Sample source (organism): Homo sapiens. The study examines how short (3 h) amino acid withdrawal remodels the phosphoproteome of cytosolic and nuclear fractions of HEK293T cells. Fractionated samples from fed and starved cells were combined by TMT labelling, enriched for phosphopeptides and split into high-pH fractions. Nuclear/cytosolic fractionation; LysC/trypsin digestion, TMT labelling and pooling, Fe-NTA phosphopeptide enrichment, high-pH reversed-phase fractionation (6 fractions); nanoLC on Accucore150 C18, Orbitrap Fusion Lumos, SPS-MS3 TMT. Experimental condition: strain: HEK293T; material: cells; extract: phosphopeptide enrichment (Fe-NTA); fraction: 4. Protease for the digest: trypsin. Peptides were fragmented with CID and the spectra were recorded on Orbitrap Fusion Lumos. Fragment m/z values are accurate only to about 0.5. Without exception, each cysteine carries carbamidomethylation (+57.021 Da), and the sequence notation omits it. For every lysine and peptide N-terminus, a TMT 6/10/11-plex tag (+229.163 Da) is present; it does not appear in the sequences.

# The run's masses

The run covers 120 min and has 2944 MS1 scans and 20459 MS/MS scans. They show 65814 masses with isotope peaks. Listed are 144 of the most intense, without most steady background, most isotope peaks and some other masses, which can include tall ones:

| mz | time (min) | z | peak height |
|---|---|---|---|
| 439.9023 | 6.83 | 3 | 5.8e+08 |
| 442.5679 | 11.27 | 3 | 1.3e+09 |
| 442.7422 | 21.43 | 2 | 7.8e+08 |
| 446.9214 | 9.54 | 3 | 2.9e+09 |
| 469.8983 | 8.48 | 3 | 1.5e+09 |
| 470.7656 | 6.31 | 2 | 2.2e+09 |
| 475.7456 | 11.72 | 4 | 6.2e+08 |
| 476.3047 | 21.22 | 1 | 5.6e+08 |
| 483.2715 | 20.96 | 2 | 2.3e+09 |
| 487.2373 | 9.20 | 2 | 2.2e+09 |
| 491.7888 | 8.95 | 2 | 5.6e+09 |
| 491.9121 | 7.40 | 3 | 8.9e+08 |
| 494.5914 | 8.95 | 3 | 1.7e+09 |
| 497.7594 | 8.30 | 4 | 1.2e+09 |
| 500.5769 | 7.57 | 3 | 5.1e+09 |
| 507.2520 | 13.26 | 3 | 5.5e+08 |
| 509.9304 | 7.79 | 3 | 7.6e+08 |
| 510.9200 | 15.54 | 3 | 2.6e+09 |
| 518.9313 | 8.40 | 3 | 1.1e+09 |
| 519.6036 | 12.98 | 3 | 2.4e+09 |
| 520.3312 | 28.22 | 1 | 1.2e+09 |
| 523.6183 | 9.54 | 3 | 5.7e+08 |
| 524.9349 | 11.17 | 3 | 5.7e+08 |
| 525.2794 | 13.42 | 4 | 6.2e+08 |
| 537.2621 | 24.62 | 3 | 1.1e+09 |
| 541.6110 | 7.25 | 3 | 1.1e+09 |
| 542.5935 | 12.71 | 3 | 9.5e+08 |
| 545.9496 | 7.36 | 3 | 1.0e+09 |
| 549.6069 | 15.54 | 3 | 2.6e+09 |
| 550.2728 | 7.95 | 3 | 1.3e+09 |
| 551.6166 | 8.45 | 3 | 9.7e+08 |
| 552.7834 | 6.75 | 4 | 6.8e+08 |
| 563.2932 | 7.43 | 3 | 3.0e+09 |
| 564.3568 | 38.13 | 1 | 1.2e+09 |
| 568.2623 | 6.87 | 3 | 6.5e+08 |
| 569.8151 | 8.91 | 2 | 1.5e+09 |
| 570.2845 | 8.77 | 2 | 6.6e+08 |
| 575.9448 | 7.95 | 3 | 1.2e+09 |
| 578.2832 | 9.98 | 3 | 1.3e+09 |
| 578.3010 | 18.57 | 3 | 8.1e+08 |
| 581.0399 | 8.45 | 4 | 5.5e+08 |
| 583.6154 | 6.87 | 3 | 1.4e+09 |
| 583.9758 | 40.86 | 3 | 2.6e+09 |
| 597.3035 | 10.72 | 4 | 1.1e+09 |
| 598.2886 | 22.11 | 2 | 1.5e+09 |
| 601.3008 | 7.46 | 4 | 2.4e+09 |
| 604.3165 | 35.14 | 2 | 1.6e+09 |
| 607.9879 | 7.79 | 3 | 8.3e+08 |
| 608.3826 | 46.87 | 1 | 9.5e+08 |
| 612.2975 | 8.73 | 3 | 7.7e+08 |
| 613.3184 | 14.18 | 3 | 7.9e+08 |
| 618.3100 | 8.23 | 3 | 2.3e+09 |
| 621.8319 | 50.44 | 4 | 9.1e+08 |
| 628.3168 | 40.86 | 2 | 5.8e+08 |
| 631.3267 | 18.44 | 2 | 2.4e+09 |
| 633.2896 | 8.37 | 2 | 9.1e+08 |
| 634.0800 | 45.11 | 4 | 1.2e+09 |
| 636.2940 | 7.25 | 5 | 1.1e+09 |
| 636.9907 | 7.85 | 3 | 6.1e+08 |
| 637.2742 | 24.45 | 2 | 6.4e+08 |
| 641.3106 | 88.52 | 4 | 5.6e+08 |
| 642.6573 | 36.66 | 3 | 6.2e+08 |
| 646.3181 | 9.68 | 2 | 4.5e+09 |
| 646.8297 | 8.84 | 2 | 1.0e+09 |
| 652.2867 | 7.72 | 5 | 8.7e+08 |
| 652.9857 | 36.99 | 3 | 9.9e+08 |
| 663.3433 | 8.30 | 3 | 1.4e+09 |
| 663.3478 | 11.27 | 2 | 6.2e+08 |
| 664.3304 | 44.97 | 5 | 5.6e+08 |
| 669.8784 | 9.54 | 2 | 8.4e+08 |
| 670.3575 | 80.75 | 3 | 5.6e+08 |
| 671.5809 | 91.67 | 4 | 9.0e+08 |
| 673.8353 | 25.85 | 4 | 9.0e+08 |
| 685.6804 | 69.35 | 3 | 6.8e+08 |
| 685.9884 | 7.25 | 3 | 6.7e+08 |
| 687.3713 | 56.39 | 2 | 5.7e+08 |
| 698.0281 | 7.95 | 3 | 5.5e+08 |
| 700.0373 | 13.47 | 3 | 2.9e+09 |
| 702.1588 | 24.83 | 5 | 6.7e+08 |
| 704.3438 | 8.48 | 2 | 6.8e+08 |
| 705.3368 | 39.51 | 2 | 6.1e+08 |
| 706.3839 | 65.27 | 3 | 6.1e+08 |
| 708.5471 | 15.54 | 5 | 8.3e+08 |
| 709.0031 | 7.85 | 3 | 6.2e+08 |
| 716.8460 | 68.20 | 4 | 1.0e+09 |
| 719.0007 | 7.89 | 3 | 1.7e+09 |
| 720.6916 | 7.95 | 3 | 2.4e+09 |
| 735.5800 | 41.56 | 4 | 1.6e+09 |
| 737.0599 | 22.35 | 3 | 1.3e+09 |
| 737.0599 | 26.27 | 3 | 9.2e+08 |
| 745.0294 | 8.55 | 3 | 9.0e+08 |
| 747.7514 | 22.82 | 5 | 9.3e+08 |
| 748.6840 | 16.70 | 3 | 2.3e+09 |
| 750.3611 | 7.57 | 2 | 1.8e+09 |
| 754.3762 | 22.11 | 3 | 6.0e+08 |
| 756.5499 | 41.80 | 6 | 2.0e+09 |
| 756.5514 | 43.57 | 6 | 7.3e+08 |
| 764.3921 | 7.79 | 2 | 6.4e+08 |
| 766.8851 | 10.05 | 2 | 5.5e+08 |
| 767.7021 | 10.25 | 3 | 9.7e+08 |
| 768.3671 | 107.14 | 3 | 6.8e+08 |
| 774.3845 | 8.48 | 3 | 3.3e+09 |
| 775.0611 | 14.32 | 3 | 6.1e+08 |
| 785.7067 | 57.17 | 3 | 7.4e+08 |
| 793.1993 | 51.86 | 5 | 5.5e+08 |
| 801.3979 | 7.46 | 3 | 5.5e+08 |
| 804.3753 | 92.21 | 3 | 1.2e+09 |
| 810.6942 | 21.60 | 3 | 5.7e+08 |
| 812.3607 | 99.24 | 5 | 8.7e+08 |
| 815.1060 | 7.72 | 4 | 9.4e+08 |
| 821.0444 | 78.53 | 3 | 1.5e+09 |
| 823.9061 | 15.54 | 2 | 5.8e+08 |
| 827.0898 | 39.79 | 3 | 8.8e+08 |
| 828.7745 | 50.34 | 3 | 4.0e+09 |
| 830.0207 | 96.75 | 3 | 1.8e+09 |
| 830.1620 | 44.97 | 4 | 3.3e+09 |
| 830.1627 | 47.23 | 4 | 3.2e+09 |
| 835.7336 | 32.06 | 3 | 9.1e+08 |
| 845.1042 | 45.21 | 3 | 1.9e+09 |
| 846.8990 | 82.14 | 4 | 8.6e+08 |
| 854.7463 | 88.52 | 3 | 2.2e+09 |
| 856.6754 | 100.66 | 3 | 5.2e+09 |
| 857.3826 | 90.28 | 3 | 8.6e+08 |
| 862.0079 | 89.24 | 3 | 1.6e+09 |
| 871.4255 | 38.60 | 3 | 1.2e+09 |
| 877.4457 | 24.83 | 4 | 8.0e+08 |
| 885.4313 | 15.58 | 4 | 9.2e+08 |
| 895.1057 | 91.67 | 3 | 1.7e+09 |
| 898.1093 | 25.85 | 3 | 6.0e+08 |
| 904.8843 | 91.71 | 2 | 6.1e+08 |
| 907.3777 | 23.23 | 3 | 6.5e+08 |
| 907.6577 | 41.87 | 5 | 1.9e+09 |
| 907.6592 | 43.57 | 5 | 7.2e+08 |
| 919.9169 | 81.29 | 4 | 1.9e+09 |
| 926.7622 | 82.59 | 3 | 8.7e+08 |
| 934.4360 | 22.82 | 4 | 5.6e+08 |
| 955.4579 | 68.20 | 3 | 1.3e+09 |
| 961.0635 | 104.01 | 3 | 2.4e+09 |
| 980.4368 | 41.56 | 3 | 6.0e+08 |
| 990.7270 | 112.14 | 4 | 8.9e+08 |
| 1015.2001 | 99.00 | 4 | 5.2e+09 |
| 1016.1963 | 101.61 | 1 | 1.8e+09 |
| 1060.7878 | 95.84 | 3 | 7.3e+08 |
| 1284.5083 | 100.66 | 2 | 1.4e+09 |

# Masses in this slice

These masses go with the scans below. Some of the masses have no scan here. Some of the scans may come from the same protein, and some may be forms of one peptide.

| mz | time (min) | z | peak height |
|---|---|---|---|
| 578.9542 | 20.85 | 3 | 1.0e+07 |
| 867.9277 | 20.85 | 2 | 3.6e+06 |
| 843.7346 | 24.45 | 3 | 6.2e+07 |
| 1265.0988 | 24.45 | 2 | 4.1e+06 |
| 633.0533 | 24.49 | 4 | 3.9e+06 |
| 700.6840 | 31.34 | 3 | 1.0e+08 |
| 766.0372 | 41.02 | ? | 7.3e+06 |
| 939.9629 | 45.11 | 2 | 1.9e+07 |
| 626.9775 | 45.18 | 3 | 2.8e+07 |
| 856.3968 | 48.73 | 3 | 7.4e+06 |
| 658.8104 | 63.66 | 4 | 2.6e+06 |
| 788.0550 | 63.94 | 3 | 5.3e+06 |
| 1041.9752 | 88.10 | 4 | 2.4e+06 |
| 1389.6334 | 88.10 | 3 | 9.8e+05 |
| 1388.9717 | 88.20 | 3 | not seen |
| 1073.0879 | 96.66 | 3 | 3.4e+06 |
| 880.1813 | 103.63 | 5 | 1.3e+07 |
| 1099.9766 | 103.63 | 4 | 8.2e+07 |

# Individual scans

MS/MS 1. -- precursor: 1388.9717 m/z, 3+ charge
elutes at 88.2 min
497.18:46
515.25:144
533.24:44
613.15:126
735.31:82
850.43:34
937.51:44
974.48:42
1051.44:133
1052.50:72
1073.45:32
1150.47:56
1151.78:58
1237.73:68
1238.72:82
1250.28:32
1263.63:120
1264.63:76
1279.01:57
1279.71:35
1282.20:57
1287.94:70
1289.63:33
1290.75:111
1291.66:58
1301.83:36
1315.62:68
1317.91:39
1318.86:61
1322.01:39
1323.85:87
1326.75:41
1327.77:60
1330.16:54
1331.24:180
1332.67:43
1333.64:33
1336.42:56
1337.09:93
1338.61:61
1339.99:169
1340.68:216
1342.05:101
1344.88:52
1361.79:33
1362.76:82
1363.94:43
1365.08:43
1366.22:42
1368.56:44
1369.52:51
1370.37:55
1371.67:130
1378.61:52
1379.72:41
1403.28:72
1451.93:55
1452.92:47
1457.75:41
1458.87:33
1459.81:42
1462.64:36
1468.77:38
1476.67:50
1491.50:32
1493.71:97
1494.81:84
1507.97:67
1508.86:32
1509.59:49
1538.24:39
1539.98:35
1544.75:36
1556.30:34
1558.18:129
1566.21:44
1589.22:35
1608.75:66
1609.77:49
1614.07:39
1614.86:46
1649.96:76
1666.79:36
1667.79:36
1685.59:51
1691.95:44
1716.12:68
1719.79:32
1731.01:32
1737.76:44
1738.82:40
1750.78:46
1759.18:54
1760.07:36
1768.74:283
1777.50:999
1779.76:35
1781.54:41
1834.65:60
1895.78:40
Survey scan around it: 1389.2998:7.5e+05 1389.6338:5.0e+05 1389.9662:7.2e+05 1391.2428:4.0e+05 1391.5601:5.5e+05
Suggested sequence: TS(+79.97)DPSAAVNHVSSTTSLGENYEDDDLVNSDEVMK (confidence 0.30) or T(+79.97)SDPSAAVNHVSSTTSLGENYEDDDLVNSDEVMK (confidence 0.15) or TSDPSAAVNHVSSTTS(+79.97)LGENYEDDDLVNSDEVMK (confidence 0.15) or TSDPS(+79.97)AAVNHVSSTTSLGENYEDDDLVNSDEVMK (confidence 0.10)
Matched peaks (best match): 735.31 = y4, 850.43 = y5, 937.51 = y6, 1051.44 = y7, 1150.47 = y8, 1263.63 = y9, 1378.61 = y10, 1493.71 = y11, 1608.75 = y12, 1737.76 = y13, 613.15 = b3, 1289.63 = b10, 1558.18 = b27^2+, 1476.67 = y11-NH3, 515.25 = b3-H3PO4, 1052.50 = y7 iso1, 1264.63 = y9 iso1, 1379.72 = y10 iso1, 1494.81 = y11 iso1, 1609.77 = y12 iso1, 1738.82 = y13 iso1

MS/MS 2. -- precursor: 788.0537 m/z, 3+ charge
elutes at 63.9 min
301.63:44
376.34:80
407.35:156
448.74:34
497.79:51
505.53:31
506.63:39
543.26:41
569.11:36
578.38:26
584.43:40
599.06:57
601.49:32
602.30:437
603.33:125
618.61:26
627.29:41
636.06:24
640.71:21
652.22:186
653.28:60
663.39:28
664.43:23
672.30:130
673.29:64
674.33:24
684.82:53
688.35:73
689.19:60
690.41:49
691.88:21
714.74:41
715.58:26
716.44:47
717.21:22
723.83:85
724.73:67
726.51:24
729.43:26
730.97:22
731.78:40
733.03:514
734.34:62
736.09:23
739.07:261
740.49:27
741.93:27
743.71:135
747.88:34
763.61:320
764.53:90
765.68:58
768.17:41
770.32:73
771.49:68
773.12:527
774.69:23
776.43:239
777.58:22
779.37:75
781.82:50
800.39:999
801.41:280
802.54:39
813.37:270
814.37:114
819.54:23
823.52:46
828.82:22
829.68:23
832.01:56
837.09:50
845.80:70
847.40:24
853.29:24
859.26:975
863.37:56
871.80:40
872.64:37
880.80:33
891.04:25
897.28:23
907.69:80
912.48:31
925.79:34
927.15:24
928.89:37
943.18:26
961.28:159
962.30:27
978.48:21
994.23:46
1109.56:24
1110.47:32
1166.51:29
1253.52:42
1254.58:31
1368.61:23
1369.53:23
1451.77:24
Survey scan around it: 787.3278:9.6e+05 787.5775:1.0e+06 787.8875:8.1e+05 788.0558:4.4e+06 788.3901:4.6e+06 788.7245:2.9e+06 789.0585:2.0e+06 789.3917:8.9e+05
Suggested sequence: ISLEQPPN(+0.98)GSDT(+79.97)PNPEK (confidence 0.90)
Matched peaks: 602.30 = y3, 716.44 = y4, 813.37 = y5, 407.35 = y5^2+, 781.82 = y12^2+, 845.80 = y13^2+, 543.26 = b3, 672.30 = b4, 800.39 = b5, 1109.56 = b8, 1166.51 = b9, 961.28 = y16-H3PO4^2+, 733.03 = y12-H3PO4^2+ or y11^2+, 603.33 = y3 iso1, 673.29 = b4 iso1, 801.41 = b5 iso1, 814.37 = y5 iso1

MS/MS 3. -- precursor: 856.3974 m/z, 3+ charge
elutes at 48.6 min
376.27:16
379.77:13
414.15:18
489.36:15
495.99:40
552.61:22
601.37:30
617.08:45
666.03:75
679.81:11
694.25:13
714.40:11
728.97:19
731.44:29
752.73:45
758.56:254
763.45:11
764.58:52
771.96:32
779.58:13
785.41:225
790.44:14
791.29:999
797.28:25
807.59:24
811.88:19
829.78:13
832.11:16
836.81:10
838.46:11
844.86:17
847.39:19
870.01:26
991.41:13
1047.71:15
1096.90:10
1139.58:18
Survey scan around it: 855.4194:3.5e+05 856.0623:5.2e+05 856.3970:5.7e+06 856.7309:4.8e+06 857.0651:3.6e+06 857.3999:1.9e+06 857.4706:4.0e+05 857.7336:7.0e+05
Suggested sequence: GNKS(+79.97)YLEGS(+79.97)S(+79.97)DNQLK (confidence 0.90)
Matched peaks: 731.44 = y4, 758.56 = b3, 601.37 = b6^2+, 666.03 = b7^2+, 495.99 = b5-H3PO4^2+, 552.61 = b6-H3PO4^2+, 617.08 = b7-H3PO4^2+, 870.01 = b11-H3PO4^2+

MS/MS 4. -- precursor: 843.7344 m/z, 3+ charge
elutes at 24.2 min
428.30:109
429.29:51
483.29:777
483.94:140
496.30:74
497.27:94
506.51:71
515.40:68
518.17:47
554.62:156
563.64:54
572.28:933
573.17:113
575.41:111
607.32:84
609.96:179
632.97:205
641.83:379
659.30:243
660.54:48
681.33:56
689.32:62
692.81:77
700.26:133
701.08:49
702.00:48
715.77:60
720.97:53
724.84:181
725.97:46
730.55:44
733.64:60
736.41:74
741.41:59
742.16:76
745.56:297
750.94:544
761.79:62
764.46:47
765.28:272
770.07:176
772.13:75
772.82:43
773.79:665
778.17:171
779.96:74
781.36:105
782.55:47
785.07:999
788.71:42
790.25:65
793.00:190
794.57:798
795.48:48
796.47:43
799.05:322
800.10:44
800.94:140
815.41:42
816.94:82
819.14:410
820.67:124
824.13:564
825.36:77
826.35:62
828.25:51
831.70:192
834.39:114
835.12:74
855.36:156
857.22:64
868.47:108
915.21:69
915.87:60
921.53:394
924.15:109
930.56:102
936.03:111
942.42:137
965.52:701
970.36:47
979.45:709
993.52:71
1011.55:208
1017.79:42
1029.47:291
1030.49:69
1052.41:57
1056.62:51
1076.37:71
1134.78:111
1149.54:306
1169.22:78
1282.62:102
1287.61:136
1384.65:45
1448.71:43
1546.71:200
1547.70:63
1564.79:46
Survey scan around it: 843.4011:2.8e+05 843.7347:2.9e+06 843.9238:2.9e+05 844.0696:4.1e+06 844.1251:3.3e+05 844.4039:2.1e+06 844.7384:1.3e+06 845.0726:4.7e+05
Suggested sequence: EHYPVSSPSS(+79.97)PSPPAQPGGVSR (confidence 0.95)
Matched peaks: 572.28 = y6, 700.26 = y7, 868.47 = y9, 965.52 = y10, 483.29 = y10^2+, 1149.54 = y12, 575.41 = y12^2+, 750.94 = y15^2+, 794.57 = y16^2+, 936.03 = y19^2+, 496.30 = b2, 659.30 = b3, 855.36 = b5, 428.30 = b5^2+, 942.42 = b6, 1029.47 = b7, 607.32 = b9^2+, 1564.79 = b12, 831.70 = b13^2+, 979.45 = b16^2+, 1056.62 = b18^2+, 1134.78 = b20^2+, 609.96 = y13-H3PO4^2+, 745.56 = y16-H3PO4^2+, 1011.55 = b7-H2O, 1282.62 = b10-H3PO4, 641.83 = b10-H3PO4^2+, 773.79 = b12-H2O^2+, 930.56 = b16-H3PO4^2+, 573.17 = y6 iso1, 701.08 = y7 iso1, 1030.49 = b7 iso1

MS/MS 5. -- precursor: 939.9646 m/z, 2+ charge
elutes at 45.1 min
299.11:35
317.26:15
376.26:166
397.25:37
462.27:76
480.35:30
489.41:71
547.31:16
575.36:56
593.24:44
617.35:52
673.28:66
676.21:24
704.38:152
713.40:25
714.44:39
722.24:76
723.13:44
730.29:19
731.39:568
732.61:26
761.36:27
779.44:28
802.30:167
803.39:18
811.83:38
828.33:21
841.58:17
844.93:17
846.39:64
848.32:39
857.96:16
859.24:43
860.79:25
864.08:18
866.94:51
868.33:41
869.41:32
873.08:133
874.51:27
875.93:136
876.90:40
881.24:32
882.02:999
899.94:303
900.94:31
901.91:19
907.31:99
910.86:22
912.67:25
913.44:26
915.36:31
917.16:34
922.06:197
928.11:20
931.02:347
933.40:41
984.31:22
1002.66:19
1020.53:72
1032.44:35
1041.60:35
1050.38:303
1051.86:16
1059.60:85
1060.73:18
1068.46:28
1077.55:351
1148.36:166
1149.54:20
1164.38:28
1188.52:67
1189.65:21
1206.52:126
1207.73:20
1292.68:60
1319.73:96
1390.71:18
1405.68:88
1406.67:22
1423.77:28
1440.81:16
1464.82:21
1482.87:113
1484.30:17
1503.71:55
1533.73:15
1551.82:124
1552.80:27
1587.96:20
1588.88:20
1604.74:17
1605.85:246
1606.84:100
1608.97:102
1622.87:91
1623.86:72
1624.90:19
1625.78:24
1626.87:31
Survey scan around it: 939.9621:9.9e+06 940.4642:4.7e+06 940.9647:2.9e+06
Suggested sequence: S(+79.97)YLEGSSDNQLK (confidence 0.99)
Matched peaks: 376.26 = y1, 489.41 = y2, 617.35 = y3, 731.39 = y4, 846.39 = y5, 933.40 = y6, 1020.53 = y7, 1077.55 = y8, 1206.52 = y9, 1319.73 = y10, 1482.87 = y11, 397.25 = b1, 673.28 = b3, 802.30 = b4, 859.24 = b5, 1148.36 = b8, 1503.71 = b11, 713.40 = y4-H2O, 714.44 = y4-NH3, 1059.60 = y8-H2O, 1188.52 = y9-H2O, 462.27 = b2-H3PO4, 575.36 = b3-H3PO4, 704.38 = b4-H3PO4, 761.36 = b5-H3PO4, 848.32 = b6-H3PO4, 1050.38 = b8-H3PO4, 1164.38 = b9-H3PO4, 1292.68 = b10-H3PO4, 1405.68 = b11-H3PO4, 931.02 = precursor-H2O^2+, 803.39 = b4 iso1, 1060.73 = y8-H2O iso1, 1149.54 = b8 iso1, 1189.65 = y9-H2O iso1, 1406.67 = b11-H3PO4 iso1

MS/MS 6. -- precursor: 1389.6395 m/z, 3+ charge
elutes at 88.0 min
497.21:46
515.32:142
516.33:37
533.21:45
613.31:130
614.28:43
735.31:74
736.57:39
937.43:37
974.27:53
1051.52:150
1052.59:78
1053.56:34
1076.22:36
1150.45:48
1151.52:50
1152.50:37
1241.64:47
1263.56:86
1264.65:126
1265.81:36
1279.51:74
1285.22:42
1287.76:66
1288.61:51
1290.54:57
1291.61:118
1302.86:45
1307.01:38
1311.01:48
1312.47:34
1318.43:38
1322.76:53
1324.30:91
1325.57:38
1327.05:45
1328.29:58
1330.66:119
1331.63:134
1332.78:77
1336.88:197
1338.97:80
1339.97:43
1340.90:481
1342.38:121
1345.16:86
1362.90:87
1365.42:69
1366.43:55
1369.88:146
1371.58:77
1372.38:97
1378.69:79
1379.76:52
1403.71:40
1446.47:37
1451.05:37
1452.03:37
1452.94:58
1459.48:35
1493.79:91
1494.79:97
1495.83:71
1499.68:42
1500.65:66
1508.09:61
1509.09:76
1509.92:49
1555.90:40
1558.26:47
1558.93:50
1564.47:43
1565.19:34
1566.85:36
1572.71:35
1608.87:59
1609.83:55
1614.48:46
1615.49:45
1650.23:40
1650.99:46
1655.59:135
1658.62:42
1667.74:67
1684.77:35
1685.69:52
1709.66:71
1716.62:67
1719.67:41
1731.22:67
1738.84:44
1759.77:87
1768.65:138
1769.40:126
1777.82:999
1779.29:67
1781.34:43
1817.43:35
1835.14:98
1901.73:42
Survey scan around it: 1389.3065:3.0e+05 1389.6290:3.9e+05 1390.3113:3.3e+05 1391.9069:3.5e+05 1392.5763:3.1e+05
Suggested sequence: TS(+79.97)DPSAAVNHVSSTTSLGENYEDDDLVNSDEVMK isolated at M+2 (confidence 0.20) or TSDPSAAVNHVSSTTS(+79.97)LGENYEDDDLVNSDEVMK isolated at M+2 (confidence 0.20) or T(+79.97)SDPSAAVN(+0.98)HVSSTTSLGENYEDDDLVNSDEVMK isolated at M+1 (confidence 0.10) or TSDPS(+79.97)AAVNHVSSTTSLGENYEDDDLVNSDEVMK isolated at M+2 (confidence 0.10)
Matched peaks (best match): 735.31 = y4, 937.43 = y6, 1051.52 = y7, 1263.56 = y9, 1378.69 = y10, 1493.79 = y11, 1608.87 = y12, 1564.47 = y26^2+, 1684.77 = y29^2+, 613.31 = b3, 515.32 = b3-H3PO4, 1287.76 = b23-H3PO4^2+, 1345.16 = b24-H3PO4^2+, 1459.48 = b26-H3PO4^2+, 1731.22 = b31-H3PO4^2+, 1336.88 = b23^2+ or y22-H2O^2+, 516.33 = b3-H3PO4 iso1, 614.28 = b3 iso1, 1052.59 = y7 iso1, 1379.76 = y10 iso1, 1494.79 = y11 iso1, 1609.83 = y12 iso1

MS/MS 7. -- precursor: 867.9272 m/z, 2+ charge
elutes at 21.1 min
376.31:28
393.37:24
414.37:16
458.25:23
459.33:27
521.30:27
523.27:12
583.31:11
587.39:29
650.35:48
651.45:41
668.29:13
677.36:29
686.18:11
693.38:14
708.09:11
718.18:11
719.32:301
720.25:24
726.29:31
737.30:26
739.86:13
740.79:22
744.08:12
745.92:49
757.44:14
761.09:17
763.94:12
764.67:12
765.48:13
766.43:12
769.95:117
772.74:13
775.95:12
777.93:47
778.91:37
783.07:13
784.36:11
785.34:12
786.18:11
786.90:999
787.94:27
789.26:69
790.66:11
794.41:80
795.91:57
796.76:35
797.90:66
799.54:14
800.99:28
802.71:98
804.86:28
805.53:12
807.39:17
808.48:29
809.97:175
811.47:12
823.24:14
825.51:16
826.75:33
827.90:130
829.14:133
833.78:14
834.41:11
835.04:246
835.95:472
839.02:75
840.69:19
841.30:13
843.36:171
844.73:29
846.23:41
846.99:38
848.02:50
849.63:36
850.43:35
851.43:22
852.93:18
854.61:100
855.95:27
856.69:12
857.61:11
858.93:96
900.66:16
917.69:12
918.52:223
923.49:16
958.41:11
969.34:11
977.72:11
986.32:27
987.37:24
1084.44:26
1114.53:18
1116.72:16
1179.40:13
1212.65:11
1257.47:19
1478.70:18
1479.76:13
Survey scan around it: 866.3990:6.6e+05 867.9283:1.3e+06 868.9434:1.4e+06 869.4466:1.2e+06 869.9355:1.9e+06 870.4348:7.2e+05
Suggested sequence: YQES(+79.97)PGIQM(+15.99)K (confidence 0.90)
Matched peaks: 376.31 = y1, 918.52 = y6, 393.37 = b1, 521.30 = b2, 650.35 = b3, 1084.44 = b7, 719.32 = b4-H3PO4, 1114.53 = b8-H3PO4, 789.26 = a4, 858.93 = precursor-H2O^2+, 720.25 = b4-H3PO4 iso1

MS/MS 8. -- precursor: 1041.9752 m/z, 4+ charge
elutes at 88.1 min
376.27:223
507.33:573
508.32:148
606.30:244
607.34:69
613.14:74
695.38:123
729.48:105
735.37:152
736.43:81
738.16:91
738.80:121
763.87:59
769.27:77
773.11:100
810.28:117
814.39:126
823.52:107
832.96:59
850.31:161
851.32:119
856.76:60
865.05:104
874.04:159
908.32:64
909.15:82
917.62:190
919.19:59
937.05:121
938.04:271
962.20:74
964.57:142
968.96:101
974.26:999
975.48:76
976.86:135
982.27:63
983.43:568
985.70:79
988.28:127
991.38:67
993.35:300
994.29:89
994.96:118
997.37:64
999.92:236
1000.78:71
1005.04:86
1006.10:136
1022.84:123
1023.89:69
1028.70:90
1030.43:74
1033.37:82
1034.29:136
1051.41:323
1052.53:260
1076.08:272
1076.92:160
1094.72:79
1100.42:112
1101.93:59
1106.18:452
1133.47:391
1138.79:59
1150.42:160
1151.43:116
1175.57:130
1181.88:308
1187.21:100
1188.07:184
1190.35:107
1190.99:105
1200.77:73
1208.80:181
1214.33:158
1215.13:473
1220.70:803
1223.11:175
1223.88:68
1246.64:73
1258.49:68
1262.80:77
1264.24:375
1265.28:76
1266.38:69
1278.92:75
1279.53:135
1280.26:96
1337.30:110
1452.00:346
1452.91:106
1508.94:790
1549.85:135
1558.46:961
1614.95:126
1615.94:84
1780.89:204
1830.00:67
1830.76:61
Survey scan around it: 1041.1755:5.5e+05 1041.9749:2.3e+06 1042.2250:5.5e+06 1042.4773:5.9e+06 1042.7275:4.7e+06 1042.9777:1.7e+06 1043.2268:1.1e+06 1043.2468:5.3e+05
Suggested sequence: TS(+79.97)DPSAAVNHVSSTTSLGENYEDDDLVNSDEVMK (confidence 0.30) or TSDPS(+79.97)AAVNHVSSTTSLGENYEDDDLVNSDEVMK (confidence 0.20) or T(+79.97)SDPSAAVNHVSSTTSLGENYEDDDLVNSDEVMK (confidence 0.20) or TSDPSAAVNHVS(+79.97)STTSLGENYEDDDLVNSDEVMK (confidence 0.05)
Matched peaks (best match): 376.27 = y1, 507.33 = y2, 606.30 = y3, 735.37 = y4, 1051.41 = y7, 1150.42 = y8, 613.14 = b3, 983.43 = b17^2+, 1076.08 = b19^2+, 1133.47 = b20^2+, 1452.00 = b25^2+, 1614.95 = b28^2+, 1830.00 = b32^2+, 1246.64 = y9-NH3, 1508.94 = b27-H3PO4^2+, 769.27 = a5, 850.31 = y5 or b6-H2O, 508.32 = y2 iso1, 607.34 = y3 iso1, 736.43 = y4 iso1, 1052.53 = y7 iso1, 1151.43 = y8 iso1

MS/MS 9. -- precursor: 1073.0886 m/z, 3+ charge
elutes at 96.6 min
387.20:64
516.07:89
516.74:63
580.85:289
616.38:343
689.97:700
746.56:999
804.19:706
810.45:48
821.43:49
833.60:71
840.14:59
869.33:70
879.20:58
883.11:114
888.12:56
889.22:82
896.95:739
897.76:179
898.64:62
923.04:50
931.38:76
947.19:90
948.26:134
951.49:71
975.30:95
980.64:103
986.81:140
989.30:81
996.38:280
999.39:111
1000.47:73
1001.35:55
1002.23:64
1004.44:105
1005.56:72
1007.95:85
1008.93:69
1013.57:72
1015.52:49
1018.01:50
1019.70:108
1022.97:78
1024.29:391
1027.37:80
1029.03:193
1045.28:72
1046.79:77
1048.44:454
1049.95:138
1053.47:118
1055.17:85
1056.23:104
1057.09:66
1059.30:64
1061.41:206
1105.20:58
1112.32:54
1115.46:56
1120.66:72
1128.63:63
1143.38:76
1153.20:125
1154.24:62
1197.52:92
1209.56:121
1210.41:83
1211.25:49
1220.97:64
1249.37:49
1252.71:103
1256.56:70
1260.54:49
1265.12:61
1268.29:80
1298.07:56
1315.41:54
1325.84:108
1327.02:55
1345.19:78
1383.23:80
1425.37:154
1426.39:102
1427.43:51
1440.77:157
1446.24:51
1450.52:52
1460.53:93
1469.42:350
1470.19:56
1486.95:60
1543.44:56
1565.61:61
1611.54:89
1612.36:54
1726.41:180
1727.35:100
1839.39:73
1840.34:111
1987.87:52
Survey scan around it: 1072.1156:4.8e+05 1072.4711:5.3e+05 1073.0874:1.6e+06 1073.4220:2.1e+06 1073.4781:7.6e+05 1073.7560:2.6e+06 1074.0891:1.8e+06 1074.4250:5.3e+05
Suggested sequence: AKDEEEAFLDWS(+79.97)DDDDDDDDGFD (confidence 0.99)
Matched peaks: 1143.38 = y10, 1425.37 = y12, 1611.54 = y13, 1726.41 = y14, 1839.39 = y15, 387.20 = b3^2+, 580.85 = b6^2+, 616.38 = b7^2+, 689.97 = b8^2+, 746.56 = b9^2+, 804.19 = b10^2+, 896.95 = b11^2+, 980.64 = b12^2+, 1153.20 = b15^2+, 1268.29 = b17^2+, 1325.84 = b18^2+, 1383.23 = b19^2+, 1440.77 = b20^2+, 1469.42 = b21^2+, 1013.57 = b5-H2O, 931.38 = b12-H3PO4^2+, 989.30 = b13-H3PO4^2+, 1029.03 = b13-H2O^2+, 1046.79 = b14-H3PO4^2+, 1460.53 = b21-NH3^2+ or b21-H2O^2+, 1426.39 = y12 iso1, 1612.36 = y13 iso1, 1727.35 = y14 iso1

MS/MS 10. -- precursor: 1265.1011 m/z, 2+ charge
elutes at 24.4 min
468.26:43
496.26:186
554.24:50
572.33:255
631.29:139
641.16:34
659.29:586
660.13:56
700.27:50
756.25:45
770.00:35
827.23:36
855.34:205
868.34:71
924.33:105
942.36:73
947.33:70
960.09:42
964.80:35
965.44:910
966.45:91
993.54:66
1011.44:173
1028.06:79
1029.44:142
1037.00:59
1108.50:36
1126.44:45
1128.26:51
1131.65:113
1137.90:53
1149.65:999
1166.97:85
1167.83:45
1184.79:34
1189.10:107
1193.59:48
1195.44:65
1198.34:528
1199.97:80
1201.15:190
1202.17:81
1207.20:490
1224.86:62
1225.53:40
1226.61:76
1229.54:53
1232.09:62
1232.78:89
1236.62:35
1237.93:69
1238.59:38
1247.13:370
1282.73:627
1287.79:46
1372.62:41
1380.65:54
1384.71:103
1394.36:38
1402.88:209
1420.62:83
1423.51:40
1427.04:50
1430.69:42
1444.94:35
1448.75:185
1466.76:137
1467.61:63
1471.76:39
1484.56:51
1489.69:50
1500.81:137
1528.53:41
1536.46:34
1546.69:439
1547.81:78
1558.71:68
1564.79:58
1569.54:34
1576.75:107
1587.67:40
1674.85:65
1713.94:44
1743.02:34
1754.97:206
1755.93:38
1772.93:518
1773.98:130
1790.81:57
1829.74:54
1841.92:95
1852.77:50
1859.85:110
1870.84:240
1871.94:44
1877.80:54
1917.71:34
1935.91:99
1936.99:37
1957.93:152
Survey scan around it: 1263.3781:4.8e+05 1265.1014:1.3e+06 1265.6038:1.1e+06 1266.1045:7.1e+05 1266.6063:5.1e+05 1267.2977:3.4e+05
The same neutral mass as scan 4, at another charge and at about the same time. The peaks in common include scan 4's b6, b7, b12, y6, y7, y9, y10 and y12.
Suggested sequence: EHYPVSSPSS(+79.97)PSPPAQPGGVSR (confidence 0.75) or EHYPVSSPS(+79.97)SPSPPAQPGGVSR (confidence 0.15) or EHYPVSSPSSPS(+79.97)PPAQPGGVSR (confidence 0.05)
Matched peaks (best match): 572.33 = y6, 700.27 = y7, 868.34 = y9, 965.44 = y10, 1149.65 = y12, 1500.81 = y15, 1587.67 = y16, 1674.85 = y17, 1870.84 = y19, 496.26 = b2, 659.29 = b3, 756.25 = b4, 855.34 = b5, 942.36 = b6, 1029.44 = b7, 1126.44 = b8, 1380.65 = b10, 1564.79 = b12, 1829.74 = b15, 1957.93 = b16, 554.24 = y6-H2O, 1131.65 = y12-H2O, 1402.88 = y15-H3PO4, 1489.69 = y16-H3PO4, 1576.75 = y17-H3PO4, 1772.93 = y19-H3PO4, 1852.77 = y19-H2O, 1935.91 = y20-H3PO4, 924.33 = b6-H2O, 1011.44 = b7-H2O, 1108.50 = b8-H2O, 1195.44 = b9-H2O, 1282.73 = b10-H3PO4, 1466.76 = b12-H3PO4, 1546.69 = b12-H2O, 1859.85 = b16-H3PO4, 468.26 = a2, 631.29 = a3, 660.13 = b3 iso1, 966.45 = y10 iso1, 1467.61 = b12-H3PO4 iso1, 1547.81 = b12-H2O iso1, 1871.94 = y19 iso1, 1936.99 = y20-H3PO4 iso1

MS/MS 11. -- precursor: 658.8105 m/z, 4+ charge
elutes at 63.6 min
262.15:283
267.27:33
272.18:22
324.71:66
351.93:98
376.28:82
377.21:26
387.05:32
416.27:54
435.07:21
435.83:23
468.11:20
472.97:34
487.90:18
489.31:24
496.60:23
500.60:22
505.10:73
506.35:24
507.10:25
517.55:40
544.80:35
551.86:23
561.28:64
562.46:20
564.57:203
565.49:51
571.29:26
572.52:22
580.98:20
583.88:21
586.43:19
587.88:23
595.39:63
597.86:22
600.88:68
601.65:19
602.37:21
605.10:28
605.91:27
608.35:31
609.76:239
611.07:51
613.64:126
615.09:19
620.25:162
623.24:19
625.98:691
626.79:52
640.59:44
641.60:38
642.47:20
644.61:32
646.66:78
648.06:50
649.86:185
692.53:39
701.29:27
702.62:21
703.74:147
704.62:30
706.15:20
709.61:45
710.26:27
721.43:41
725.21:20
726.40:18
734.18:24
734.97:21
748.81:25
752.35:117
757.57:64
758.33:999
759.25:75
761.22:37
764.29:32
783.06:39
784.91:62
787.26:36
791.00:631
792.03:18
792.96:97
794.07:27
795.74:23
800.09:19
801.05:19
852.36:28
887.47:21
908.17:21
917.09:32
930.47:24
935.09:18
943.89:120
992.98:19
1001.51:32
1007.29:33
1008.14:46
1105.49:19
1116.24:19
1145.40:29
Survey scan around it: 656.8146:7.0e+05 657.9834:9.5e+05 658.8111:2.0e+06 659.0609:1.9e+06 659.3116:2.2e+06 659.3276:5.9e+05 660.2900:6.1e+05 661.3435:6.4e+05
Suggested sequence: KDELS(+79.97)DWSLAGEDDRDSR (confidence 0.98)
Matched peaks: 262.15 = y2, 703.74 = y12^2+, 351.93 = b2^2+, 613.64 = b6^2+, 791.00 = b16^3+, 752.35 = y13-H2O^2+, 564.57 = b6-H3PO4^2+, 943.89 = b13-H3PO4^2+, 1001.51 = b14-H3PO4^2+, 758.33 = b9-H3PO4^2+ or b16-H3PO4^3+

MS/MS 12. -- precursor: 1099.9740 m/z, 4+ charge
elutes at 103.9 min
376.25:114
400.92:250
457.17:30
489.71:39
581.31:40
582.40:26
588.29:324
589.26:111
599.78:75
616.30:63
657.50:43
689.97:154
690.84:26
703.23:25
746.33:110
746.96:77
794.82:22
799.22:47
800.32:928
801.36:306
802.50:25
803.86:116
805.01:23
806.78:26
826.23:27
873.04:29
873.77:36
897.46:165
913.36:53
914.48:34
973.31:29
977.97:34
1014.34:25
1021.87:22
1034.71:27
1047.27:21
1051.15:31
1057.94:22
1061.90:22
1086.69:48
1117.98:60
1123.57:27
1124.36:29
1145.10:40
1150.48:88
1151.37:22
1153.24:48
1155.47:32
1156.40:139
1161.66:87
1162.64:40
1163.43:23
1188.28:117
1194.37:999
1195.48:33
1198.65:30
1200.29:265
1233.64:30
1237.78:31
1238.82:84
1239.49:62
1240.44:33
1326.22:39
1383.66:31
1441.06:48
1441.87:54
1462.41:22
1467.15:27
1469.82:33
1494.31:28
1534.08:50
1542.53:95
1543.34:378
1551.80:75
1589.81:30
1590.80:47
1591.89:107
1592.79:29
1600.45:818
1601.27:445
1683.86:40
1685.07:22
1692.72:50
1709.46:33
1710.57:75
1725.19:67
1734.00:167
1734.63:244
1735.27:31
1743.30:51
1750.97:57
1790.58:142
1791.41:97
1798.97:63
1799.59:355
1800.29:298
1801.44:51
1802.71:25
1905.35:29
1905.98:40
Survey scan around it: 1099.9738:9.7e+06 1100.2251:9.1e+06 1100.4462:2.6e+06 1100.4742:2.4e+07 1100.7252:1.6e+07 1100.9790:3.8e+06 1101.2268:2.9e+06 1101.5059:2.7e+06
Relative to scan 9, this peptide measures about 1179.62 Da heavier. The peaks in common include scan 9's b8^2+, b9^2+ and b10^2+.
Suggested sequence: AKDEEEAFLDWS(+79.97)DDDDDDDDGFDPSTLPDPDK (confidence 0.98)
Matched peaks: 376.25 = y1, 588.29 = y3, 703.23 = y4, 800.32 = y5, 400.92 = y5^2+, 913.36 = y6, 1198.65 = y9, 689.97 = b8^2+, 746.33 = b9^2+, 803.86 = b10^2+, 1542.53 = b22^2+, 1600.45 = b23^2+, 1799.59 = b27^2+, 1589.81 = b10-NH3, 1161.66 = b16-H3PO4^2+, 1591.89 = b23-NH3^2+, 1734.00 = b26-H2O^2+ or b26-NH3^2+, 1790.58 = b27-H2O^2+ or b27-NH3^2+, 589.26 = y3 iso1, 801.36 = y5 iso1, 914.48 = y6 iso1

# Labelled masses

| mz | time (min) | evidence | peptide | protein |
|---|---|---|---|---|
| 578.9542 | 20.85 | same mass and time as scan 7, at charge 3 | YQES(+79.97)PGIQM(+15.99)K | DDX20 |
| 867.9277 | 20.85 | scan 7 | YQES(+79.97)PGIQM(+15.99)K | DDX20 |
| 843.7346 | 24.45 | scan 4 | EHYPVSSPSS(+79.97)PSPPAQPGGVSR | ANKRD17 |
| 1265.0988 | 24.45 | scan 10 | EHYPVSSPSS(+79.97)PSPPAQPGGVSR (site uncertain) | ANKRD17 |
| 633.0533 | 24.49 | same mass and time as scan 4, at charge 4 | EHYPVSSPSS(+79.97)PSPPAQPGGVSR | ANKRD17 |
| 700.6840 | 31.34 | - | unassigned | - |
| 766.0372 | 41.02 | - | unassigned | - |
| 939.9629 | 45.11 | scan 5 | S(+79.97)YLEGSSDNQLK | DDX20 |
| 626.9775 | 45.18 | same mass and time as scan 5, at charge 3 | S(+79.97)YLEGSSDNQLK | DDX20 |
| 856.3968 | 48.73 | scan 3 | GNKS(+79.97)YLEGS(+79.97)S(+79.97)DNQLK | DDX20 |
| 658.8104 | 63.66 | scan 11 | KDELS(+79.97)DWSLAGEDDRDSR | FXR1 |
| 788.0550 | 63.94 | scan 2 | ISLEQPPN(+0.98)GSDT(+79.97)PNPEK | DDX20 |
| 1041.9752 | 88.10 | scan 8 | TS(+79.97)DPSAAVNHVSSTTSLGENYEDDDLVNSDEVMK (only a guess) | ATL2, if the peptide is right |
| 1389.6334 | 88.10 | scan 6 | TS(+79.97)DPSAAVNHVSSTTSLGENYEDDDLVNSDEVMK isolated at M+2 (only a guess) | ATL2, if the peptide is right |
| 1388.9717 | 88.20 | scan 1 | TS(+79.97)DPSAAVNHVSSTTSLGENYEDDDLVNSDEVMK (only a guess) | ATL2, if the peptide is right |
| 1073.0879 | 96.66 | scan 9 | AKDEEEAFLDWS(+79.97)DDDDDDDDGFD | DDX10 |
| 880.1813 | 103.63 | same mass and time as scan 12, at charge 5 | AKDEEEAFLDWS(+79.97)DDDDDDDDGFDPSTLPDPDK | DDX10 |
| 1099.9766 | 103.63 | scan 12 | AKDEEEAFLDWS(+79.97)DDDDDDDDGFDPSTLPDPDK | DDX10 |

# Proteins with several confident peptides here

- Scans 2, 3, 5 and 7: 4 peptides of Probable ATP-dependent RNA helicase DDX20 (DDX20, Q9UHI6). These scans cover residues 669-683 and 694-720 of its 824 residues.
- Scans 9 and 12: 2 peptides of Probable ATP-dependent RNA helicase DDX10 (DDX10, Q13206). These scans cover residues 769-800 of its 875 residues.